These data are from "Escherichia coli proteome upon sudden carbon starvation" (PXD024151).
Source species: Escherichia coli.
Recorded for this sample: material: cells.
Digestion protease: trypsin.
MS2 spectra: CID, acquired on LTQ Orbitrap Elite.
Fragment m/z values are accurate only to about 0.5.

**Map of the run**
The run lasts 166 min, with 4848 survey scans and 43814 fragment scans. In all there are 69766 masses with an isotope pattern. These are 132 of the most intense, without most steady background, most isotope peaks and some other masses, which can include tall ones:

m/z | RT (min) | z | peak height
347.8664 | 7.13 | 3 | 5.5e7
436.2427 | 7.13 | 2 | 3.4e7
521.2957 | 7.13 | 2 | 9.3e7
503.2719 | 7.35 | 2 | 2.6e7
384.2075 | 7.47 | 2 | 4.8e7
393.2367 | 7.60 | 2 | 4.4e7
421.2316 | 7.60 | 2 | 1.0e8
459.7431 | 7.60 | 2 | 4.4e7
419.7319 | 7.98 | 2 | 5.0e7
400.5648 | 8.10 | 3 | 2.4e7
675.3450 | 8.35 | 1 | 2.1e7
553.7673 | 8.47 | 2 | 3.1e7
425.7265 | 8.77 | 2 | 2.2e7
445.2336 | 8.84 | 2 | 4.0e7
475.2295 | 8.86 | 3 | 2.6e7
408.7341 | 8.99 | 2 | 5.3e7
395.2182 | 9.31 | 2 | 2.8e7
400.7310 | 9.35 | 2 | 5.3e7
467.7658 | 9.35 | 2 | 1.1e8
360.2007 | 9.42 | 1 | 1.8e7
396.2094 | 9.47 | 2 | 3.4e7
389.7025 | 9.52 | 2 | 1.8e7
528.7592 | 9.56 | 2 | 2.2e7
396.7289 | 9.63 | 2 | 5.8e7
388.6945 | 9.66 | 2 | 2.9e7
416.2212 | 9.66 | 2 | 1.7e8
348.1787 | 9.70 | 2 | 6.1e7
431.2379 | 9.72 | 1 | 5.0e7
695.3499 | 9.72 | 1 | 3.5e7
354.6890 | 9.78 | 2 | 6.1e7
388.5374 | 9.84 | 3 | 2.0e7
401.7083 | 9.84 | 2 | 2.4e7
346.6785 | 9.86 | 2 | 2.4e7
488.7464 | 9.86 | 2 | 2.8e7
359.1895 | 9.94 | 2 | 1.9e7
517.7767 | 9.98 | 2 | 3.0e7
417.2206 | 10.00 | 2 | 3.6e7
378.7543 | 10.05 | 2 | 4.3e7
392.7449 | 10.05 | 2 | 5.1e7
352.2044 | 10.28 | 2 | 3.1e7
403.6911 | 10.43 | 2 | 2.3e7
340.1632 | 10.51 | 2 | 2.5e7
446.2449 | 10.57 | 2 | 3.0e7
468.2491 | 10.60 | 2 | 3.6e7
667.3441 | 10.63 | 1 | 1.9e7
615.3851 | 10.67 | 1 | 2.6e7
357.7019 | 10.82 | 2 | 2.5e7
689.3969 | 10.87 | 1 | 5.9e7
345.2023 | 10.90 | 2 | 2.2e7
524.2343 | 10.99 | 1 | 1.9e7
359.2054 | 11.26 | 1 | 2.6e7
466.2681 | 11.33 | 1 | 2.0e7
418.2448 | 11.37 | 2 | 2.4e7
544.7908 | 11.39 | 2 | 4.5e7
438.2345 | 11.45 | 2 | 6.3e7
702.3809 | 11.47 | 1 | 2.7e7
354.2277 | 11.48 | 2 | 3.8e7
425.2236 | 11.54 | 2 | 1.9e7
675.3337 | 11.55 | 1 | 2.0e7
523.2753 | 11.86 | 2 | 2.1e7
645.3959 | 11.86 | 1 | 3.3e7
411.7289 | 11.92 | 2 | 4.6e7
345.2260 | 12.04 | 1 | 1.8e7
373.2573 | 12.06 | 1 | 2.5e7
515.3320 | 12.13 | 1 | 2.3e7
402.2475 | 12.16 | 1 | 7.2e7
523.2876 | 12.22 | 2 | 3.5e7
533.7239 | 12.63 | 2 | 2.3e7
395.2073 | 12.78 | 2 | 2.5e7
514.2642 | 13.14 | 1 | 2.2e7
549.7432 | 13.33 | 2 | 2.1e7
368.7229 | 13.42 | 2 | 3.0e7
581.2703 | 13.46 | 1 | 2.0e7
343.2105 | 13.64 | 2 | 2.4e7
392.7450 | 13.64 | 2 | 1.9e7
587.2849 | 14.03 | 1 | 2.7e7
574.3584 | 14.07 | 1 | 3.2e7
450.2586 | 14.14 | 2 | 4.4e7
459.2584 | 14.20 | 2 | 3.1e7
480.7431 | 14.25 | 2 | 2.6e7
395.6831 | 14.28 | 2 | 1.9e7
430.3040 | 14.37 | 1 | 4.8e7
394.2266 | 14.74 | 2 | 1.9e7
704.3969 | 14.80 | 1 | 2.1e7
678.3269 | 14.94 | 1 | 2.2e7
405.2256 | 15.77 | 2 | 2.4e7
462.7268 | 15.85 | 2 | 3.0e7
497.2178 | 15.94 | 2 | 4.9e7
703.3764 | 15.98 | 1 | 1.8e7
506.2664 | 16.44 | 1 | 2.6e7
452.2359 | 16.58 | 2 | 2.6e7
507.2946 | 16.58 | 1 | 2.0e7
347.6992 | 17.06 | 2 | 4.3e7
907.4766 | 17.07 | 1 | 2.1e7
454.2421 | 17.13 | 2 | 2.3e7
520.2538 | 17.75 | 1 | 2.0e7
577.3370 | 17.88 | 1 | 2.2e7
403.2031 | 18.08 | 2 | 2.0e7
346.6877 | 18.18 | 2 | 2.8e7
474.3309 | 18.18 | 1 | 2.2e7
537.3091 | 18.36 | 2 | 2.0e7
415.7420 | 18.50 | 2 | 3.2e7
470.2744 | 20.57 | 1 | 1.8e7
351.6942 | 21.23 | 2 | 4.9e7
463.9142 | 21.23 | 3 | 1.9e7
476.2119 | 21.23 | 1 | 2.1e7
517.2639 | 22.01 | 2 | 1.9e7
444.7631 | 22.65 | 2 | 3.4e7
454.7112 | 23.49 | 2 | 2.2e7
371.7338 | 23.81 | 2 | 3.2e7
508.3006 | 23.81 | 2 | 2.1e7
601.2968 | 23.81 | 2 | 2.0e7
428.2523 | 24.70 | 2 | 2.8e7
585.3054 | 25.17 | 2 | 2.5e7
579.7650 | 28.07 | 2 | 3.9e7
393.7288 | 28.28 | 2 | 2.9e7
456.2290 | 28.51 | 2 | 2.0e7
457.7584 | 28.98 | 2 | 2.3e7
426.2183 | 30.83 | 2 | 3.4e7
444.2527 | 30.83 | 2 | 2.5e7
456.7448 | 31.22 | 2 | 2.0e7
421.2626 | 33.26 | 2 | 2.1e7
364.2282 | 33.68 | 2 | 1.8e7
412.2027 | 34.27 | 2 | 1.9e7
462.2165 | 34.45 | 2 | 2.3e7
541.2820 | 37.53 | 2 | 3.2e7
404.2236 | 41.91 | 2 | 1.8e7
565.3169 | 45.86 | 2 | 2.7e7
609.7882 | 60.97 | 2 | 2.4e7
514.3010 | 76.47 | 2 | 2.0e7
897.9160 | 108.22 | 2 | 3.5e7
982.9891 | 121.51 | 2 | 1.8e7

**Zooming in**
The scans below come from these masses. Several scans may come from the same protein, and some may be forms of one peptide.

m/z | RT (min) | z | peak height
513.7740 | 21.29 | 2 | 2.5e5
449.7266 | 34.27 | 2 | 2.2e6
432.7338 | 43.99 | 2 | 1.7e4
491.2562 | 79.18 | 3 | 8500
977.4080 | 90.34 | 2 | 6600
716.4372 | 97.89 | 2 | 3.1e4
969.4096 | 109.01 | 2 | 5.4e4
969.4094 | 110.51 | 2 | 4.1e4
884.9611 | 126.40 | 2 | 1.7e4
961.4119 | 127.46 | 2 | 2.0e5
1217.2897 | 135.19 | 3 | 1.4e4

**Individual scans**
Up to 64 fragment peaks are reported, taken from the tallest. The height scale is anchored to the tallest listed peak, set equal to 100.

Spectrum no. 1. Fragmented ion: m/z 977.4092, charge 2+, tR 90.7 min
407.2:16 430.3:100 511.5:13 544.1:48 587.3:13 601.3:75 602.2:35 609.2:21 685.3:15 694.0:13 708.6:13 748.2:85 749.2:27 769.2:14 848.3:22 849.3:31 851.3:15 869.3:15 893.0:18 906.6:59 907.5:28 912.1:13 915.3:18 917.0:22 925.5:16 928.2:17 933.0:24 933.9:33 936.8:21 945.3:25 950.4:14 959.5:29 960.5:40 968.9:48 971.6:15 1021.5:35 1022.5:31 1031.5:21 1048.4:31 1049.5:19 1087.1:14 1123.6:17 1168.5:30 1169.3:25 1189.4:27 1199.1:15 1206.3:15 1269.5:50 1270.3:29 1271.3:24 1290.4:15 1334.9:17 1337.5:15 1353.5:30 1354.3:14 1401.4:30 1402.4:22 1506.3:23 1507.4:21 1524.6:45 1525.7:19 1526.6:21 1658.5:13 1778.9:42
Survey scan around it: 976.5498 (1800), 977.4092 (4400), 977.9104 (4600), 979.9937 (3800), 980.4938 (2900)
Best match: MM[+15.9949]QFMTM[+15.9949]DGTFGNPASR (low); MMQFM[+15.9949]TM[+15.9949]DGTFGNPASR (very low); M[+15.9949]MQFMTM[+15.9949]DGTFGNPASR (very low)
Positional isomers that this scan does not fully resolve.
Source protein: Cysteine desulfurase IscS (iscS, P0A6B9)
Ions assigned, taking the likeliest candidate: b3 407.2, y4 430.3, y10^2 511.5, y5 544.1, y6 601.3, y6 isotope 602.2, b5 685.3, y7 748.2, y7 isotope 749.2, b6-NH3 769.2, y8 849.3, y9 906.6, y9 isotope 907.5, y16^2 912.1, b7-H2O 915.3, y10 1021.5, b8 1048.4, b8 isotope 1049.5, y11 1168.5, b10-NH3 1189.4, b10 1206.3, y12 1269.5, y12 isotope 1270.3, b11 1353.5, b11 isotope 1354.3, b13 1524.6, b13 isotope 1525.7

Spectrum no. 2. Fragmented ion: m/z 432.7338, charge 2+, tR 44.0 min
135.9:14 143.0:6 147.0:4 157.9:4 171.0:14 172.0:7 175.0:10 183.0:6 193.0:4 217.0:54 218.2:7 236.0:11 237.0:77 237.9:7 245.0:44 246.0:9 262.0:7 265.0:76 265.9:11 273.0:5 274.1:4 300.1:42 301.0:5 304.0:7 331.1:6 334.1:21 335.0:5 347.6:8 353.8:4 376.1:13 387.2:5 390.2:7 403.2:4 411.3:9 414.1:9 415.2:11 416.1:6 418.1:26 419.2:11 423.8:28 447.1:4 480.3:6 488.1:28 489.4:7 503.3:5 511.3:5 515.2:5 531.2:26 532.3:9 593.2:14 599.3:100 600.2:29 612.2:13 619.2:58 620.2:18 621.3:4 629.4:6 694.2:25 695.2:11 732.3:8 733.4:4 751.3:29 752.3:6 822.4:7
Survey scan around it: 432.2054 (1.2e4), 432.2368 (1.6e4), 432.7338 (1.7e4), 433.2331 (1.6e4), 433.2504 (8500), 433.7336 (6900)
Best match: IGYINER (high)
Source protein: HTH-type transcriptional regulator YqhC (yqhC, Q46855)
Ions assigned: immonium Y 135.9, a2 143.0, y1-NH3 157.9, b2 171.0, y1 175.0, y2 304.0, b3 334.1, y5^2 347.6, y6^2 376.1, y3 418.1, prec-H2O^2 423.8, b4 447.1, y4 531.2, y4 isotope 532.3, y5 694.2, y5 isotope 695.2, y6 751.3, y6 isotope 752.3

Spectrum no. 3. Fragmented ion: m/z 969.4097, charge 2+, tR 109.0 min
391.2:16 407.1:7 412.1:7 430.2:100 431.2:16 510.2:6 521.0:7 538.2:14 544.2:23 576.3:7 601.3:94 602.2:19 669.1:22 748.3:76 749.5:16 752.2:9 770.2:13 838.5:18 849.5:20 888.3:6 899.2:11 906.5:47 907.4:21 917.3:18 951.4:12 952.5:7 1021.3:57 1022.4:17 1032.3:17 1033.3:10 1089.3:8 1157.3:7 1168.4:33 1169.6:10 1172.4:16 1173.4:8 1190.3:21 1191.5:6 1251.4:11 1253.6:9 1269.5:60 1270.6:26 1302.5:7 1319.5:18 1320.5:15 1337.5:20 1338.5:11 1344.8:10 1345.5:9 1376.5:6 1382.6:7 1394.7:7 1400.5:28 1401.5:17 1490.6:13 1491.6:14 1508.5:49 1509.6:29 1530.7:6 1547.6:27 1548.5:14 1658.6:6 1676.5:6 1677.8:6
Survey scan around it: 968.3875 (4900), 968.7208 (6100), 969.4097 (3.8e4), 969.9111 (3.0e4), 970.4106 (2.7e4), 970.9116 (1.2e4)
Best match: MMQFMTM[+15.9949]DGTFGNPASR (high)
Source protein: Cysteine desulfurase IscS (iscS, P0A6B9)
Ions assigned: b3 391.2, y4-H2O 412.1, y4 430.2, y4 isotope 431.2, a4 510.2, b4 538.2, y5 544.2, y6 601.3, y6 isotope 602.2, b5 669.1, y7 748.3, y7 isotope 749.5, b6-H2O 752.2, b6 770.2, y15^2 838.5, y8 849.5, y9-H2O 888.3, b7-H2O 899.2, y9 906.5, y9 isotope 907.4, b7 917.3, y10 1021.3, y10 isotope 1022.4, b8 1032.3, b8 isotope 1033.3, b9 1089.3, y11 1168.4, y11 isotope 1169.6, b10-H2O 1172.4, b10-H2O isotope 1173.4, b10 1190.3, b10 isotope 1191.5, y12-H2O 1251.4, y12 1269.5, y12 isotope 1270.6, b11 1337.5, b11 isotope 1338.5, b12-H2O 1376.5, y13-H2O 1382.6, b12 1394.7, y13 1400.5, y13 isotope 1401.5, b13-NH3 1491.6, b13 1508.5, b13 isotope 1509.6, y14-NH3 1530.7, y14 1547.6, y14 isotope 1548.5, b15 1676.5

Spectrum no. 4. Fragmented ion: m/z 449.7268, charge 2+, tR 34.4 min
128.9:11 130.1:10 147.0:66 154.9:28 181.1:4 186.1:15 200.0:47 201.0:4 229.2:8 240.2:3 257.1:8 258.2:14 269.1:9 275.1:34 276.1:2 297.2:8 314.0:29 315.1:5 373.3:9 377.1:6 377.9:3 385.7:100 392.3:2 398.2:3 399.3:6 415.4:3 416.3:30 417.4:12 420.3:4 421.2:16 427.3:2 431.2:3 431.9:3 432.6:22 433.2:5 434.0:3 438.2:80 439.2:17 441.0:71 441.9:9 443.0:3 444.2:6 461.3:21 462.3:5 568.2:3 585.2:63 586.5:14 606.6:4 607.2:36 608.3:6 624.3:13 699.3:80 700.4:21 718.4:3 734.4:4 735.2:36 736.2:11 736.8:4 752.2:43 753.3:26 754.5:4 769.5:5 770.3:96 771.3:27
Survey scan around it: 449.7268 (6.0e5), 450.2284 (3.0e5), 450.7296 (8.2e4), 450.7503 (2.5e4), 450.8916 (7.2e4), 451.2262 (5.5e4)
Best match: GAANFYQK (high)
Source protein: Cysteine desulfurase IscS (iscS, P0A6B9)
Ions assigned: b2 128.9, y1 147.0, b3 200.0, y2-H2O 257.1, y2 275.1, b4 314.0, y6^2 385.7, y3-NH3 or y7^2 421.2, y3 438.2, y3 isotope 439.2, prec-H2O^2 441.0, b5-NH3 444.2, b5 461.3, b5 isotope 462.3, y4-NH3 568.2, y4 585.2, b6-NH3 607.2, b6-NH3 isotope 608.3, b6 624.3, y5 699.3, y5 isotope 700.4, b7 752.2, y6 770.3, y6 isotope 771.3

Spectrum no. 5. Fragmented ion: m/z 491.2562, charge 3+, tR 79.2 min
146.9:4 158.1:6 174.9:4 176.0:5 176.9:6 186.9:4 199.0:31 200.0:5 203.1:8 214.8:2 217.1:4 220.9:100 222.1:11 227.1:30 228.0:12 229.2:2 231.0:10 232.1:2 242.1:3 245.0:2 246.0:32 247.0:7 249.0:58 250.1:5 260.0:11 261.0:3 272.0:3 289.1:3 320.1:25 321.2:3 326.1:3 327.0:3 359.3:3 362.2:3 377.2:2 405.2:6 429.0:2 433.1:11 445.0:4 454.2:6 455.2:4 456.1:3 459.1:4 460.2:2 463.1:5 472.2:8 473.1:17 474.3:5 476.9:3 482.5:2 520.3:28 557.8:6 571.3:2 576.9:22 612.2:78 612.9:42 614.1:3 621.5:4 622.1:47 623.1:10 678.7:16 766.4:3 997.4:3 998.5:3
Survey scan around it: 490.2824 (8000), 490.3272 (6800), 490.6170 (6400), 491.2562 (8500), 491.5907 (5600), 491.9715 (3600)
Best match: TFAISPGHMNQLR (fairly high)
Source protein: Guanosine-inosine kinase (gsk, P0AEW8)
Ions assigned: y1-NH3 158.1, y1 174.9, a2 220.9, b2-H2O 231.0, b2 249.0, b3 320.1, b4 433.1, y8^2 476.9, b5 or y9^2 520.3, y10^2 576.9, y11^2 612.2

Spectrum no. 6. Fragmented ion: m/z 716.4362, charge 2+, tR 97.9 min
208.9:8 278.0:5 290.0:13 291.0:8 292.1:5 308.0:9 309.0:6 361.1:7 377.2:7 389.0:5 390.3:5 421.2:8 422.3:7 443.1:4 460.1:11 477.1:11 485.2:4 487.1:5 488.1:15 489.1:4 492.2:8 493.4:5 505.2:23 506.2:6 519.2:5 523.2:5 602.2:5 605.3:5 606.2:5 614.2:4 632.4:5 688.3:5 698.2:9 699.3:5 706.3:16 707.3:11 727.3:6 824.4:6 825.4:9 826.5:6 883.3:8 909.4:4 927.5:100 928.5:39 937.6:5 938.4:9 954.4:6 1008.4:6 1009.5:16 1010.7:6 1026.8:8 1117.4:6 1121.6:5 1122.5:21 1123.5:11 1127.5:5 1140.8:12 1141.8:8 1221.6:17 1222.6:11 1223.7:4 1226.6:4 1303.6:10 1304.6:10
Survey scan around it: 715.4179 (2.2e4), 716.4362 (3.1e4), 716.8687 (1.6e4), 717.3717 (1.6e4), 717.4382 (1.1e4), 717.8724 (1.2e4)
Best match: KYNVPVVLTLGTK (high)
Source protein: Guanosine-inosine kinase (gsk, P0AEW8)
Ions assigned: b3-NH3 389.0, a4 477.1, b4-H2O 487.1, b4-NH3 488.1, b4-NH3 isotope 489.1, b4 505.2, b4 isotope 506.2, y5 519.2, b5 602.2, y6-H2O 614.2, y6 632.4, y9-H2O 909.4, y9 927.5, y9 isotope 928.5, y10-H2O 1008.4, y10-NH3 1009.5, y10-NH3 isotope 1010.7, y11-H2O 1122.5, y11-H2O isotope 1123.5, b10 1127.5, y11 1140.8, y11 isotope 1141.8, y12 1303.6, y12 isotope 1304.6

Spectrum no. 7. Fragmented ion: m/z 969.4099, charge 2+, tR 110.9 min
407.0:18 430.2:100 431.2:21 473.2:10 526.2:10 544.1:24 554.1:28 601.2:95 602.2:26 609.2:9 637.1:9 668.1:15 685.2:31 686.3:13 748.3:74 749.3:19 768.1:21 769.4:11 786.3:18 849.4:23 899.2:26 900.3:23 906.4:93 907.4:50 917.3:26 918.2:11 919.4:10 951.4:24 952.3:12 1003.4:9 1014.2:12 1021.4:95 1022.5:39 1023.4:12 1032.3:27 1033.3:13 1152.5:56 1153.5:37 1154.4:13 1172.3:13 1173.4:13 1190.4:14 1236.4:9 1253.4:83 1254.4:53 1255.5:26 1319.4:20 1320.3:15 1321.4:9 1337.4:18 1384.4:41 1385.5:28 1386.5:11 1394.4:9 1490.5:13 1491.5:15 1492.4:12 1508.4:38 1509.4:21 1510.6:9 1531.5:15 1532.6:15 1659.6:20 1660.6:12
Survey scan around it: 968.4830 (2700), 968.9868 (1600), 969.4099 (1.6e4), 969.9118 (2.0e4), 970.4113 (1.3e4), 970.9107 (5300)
The same precursor as scan 3, but 2 min later. A modification may sit on another residue here, which would move the fragments between the two sites. Shared peaks include scan 3's b13, y4, y5, y6, y7, y8, y9 and y10.
Best match: MM[+15.9949]QFMTMDGTFGNPASR (fairly high); M[+15.9949]MQFMTMDGTFGNPASR (very low)
Positional isomers that this scan does not fully resolve.
Source protein: Cysteine desulfurase IscS (iscS, P0A6B9)
Ions assigned, taking the likeliest candidate: b3 407.0, y4 430.2, y4 isotope 431.2, y5-H2O or a4 526.2, y5 544.1, b4 554.1, y6 601.2, y6 isotope 602.2, b5-NH3 668.1, b5 685.2, b5 isotope 686.3, y7 748.3, y7 isotope 749.3, b6-H2O 768.1, b6 786.3, y8 849.4, b7-H2O 899.2, y9 906.4, y9 isotope 907.4, b7 917.3, b7 isotope 918.2, y10-H2O 1003.4, b8-H2O 1014.2, y10 1021.4, y10 isotope 1022.5, b8 1032.3, b8 isotope 1033.3, y11 1152.5, y11 isotope 1153.5, b10-H2O 1172.3, b10-NH3 1173.4, b10 1190.4, y12-NH3 1236.4, y12 1253.4, y12 isotope 1254.4, b11-H2O 1319.4, b11-H2O isotope 1320.3, b11 1337.4, y13 1384.4, y13 isotope 1385.5, b12 1394.4, b13-H2O 1490.5, b13-NH3 1491.5, b13-NH3 isotope 1492.4, b13 1508.4, b13 isotope 1509.4, y14 1531.5, y14 isotope 1532.6, y15 or b15-NH3 1659.6

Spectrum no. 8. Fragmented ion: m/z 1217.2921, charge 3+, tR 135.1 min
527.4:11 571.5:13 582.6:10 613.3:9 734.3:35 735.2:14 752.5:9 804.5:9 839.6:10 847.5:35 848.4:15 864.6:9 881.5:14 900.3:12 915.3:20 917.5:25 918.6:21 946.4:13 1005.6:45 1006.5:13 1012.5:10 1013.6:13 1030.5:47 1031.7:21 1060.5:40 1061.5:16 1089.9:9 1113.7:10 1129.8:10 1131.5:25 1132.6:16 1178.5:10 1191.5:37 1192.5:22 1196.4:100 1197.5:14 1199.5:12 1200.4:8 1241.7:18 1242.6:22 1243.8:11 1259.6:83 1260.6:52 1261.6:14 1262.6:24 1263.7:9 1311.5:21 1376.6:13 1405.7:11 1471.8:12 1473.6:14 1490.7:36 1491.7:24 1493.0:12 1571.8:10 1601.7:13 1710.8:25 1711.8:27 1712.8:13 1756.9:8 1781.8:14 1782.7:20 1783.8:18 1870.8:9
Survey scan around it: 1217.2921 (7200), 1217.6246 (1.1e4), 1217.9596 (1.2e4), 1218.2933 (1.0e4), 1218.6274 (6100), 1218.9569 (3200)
Best match: EKWTSTAIITQPDVGQIAGYNNAMNVIYGQAAPK (high)
Source protein: Chain length determinant protein (wzzB, P76372)
Ions assigned: y7 734.3, y7 isotope 735.2, y8 847.5, y8 isotope 848.4, b8-NH3 900.3, b8 917.5, y9 946.4, b9 1030.5, b9 isotope 1031.7, y10 1060.5, y10 isotope 1061.5, y21^2 1089.9, b10 1131.5, b10 isotope 1132.6, y11 1191.5, y11 isotope 1192.5, y23^2 1196.4, b11-NH3 1242.6, b11-NH3 isotope 1243.8, b11 1259.6, b11 isotope 1260.6, y12 1262.6, y12 isotope 1263.7, y13 1376.6, b13 1471.8, y14-NH3 1473.6, y14 1490.7, y14 isotope 1491.7, y16 1710.8, y16 isotope 1711.8, y17 1781.8

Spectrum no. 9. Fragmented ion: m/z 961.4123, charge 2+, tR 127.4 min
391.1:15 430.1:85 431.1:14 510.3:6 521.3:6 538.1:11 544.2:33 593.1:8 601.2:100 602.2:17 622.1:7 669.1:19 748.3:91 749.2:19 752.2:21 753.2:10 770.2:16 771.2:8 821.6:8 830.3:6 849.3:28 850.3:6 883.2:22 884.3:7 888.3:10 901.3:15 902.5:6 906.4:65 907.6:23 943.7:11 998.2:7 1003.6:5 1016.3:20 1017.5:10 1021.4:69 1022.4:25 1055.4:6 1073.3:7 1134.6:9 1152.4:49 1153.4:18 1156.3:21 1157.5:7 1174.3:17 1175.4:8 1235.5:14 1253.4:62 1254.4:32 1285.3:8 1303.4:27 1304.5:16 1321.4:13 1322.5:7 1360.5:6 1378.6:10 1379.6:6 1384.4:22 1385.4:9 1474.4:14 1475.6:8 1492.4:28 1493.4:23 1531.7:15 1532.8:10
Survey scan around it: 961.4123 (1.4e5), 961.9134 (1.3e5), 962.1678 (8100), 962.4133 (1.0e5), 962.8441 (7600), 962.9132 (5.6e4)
Relative to scan 3, the neutral mass is about 15.99 Da lighter. The peaks in common include scan 3's b6, y4, y5, y6, y7, y8, y9 and y10. Shifted by that mass: that scan's b7 to 901.3, b8 to 1016.3, b9 to 1073.3, b10 to 1174.3, b11 to 1321.4.
Best match: MMQFMTMDGTFGNPASR (high)
Source protein: Cysteine desulfurase IscS (iscS, P0A6B9)
Ions assigned: b3 391.1, y4 430.1, y4 isotope 431.1, b4 538.1, y5 544.2, y6 601.2, y6 isotope 602.2, b5 669.1, y7 748.3, y7 isotope 749.2, b6-H2O 752.2, b6 770.2, b6 isotope 771.2, y15^2 830.3, y8 849.3, y8 isotope 850.3, b7-H2O 883.2, y9-H2O 888.3, b7 901.3, y9 906.4, y9 isotope 907.6, b8-H2O 998.2, b8 1016.3, y10 1021.4, y10 isotope 1022.4, b9-H2O 1055.4, b9 1073.3, y11 1152.4, y11 isotope 1153.4, b10-H2O 1156.3, b10-H2O isotope 1157.5, b10 1174.3, b10 isotope 1175.4, y12-H2O 1235.5, y12 1253.4, y12 isotope 1254.4, b11-H2O 1303.4, b11-H2O isotope 1304.5, b11 1321.4, b11 isotope 1322.5, b12-H2O 1360.5, b12 1378.6, b12 isotope 1379.6, y13 1384.4, y13 isotope 1385.4, b13-H2O 1474.4, b13 1492.4, b13 isotope 1493.4

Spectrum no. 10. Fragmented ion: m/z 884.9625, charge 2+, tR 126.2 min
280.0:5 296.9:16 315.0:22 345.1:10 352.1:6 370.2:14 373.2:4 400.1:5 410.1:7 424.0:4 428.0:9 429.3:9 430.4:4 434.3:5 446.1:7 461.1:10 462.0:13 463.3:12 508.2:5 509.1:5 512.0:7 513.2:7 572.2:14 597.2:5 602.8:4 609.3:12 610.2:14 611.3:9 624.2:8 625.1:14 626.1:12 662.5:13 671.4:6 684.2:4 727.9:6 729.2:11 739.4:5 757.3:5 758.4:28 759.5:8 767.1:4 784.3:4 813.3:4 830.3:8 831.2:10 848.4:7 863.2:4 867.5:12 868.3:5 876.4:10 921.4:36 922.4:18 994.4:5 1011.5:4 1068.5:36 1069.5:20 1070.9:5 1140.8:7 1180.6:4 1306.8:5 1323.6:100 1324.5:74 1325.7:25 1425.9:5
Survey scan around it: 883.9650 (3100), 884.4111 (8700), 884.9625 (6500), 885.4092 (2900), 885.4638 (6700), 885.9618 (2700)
Best match: LNSMPSAFYSVNLVAR (high)
Source protein: Protoporphyrinogen IX dehydrogenase [quinone] (hemG, P0ACB6)
Ions assigned: b3-H2O 296.9, b3 315.0, y3 345.1, b4-H2O 428.0, b4 446.1, y8^2 461.1, y5 572.2, y12^2 662.5, y6 671.4, b7-NH3 684.2, y13^2 727.9, y7 758.4, y7 isotope 759.5, b8-H2O 830.3, b8-NH3 831.2, b8 848.4, y8 921.4, y8 isotope 922.4, b9-NH3 994.4, b9 1011.5, y9 1068.5, y9 isotope 1069.5, b11-NH3 1180.6, y12 1323.6, y12 isotope 1324.5

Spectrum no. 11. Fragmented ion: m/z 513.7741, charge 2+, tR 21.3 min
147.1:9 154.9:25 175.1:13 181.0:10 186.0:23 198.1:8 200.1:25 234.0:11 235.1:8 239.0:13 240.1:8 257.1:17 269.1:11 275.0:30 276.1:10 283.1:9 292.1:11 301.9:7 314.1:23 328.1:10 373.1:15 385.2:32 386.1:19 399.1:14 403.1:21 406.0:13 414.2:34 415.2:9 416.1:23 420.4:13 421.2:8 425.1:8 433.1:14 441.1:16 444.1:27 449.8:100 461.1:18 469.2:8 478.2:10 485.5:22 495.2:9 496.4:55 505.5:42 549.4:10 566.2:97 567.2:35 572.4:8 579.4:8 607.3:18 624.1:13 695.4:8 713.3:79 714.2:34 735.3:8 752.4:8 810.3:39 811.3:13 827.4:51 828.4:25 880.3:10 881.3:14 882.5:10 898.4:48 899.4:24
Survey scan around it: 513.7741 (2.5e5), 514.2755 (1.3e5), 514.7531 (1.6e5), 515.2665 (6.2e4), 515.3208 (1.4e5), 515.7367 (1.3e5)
Relative to scan 4, the neutral mass is about 128.09 Da heavier. Recurring here: scan 4's b3, b4, b5, b6, b7 and y1. Shifted by that mass: scan 4's y2 to 403.1 (y3 here), y3 to 566.2 (y4 here), y4 to 713.3 (y5 here), y5 to 827.4 (y6 here), y6 to 898.4 (y7 here).
Best match: GAANFYQKK (high)
Source protein: Cysteine desulfurase IscS (iscS, P0A6B9)
Ions assigned: y1 147.1, b3 200.1, y2-H2O 257.1, y2 275.0, b4 314.1, y3-H2O 385.2, y3 403.1, y6^2 414.2, b5-NH3 444.1, y7^2 449.8, b5 461.1, y4 566.2, y4 isotope 567.2, b6-NH3 607.3, b6 624.1, y5 713.3, y5 isotope 714.2, b7-NH3 735.3, b7 752.4, y6 827.4, y6 isotope 828.4, b8 880.3, y7-NH3 881.3, y7 898.4, y7 isotope 899.4

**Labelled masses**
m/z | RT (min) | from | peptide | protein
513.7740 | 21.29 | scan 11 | GAANFYQKK | iscS
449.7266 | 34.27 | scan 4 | GAANFYQK | iscS
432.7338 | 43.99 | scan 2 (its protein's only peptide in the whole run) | IGYINER | yqhC (rests on one peptide)
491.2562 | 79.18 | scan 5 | TFAISPGHMNQLR | gsk
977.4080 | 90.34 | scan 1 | MM[+15.9949]QFMTM[+15.9949]DGTFGNPASR (site uncertain) | iscS
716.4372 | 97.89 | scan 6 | KYNVPVVLTLGTK | gsk
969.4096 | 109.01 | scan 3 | MMQFMTM[+15.9949]DGTFGNPASR | iscS
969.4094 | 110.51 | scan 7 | MM[+15.9949]QFMTMDGTFGNPASR (site uncertain) | iscS
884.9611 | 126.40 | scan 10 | LNSMPSAFYSVNLVAR | hemG
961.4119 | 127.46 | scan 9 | MMQFMTMDGTFGNPASR | iscS
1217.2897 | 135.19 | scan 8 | EKWTSTAIITQPDVGQIAGYNNAMNVIYGQAAPK | wzzB

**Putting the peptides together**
- Scans 1, 3, 4, 7, 9 and 11: 3 peptides of Cysteine desulfurase IscS (iscS, P0A6B9). These scans cover residues 23-39 and 85-93 of its 404 residues.
- Scans 5 and 6: 2 peptides of Guanosine-inosine kinase (gsk, P0AEW8). These scans cover residues 163-175 and 218-230 of its 434 residues.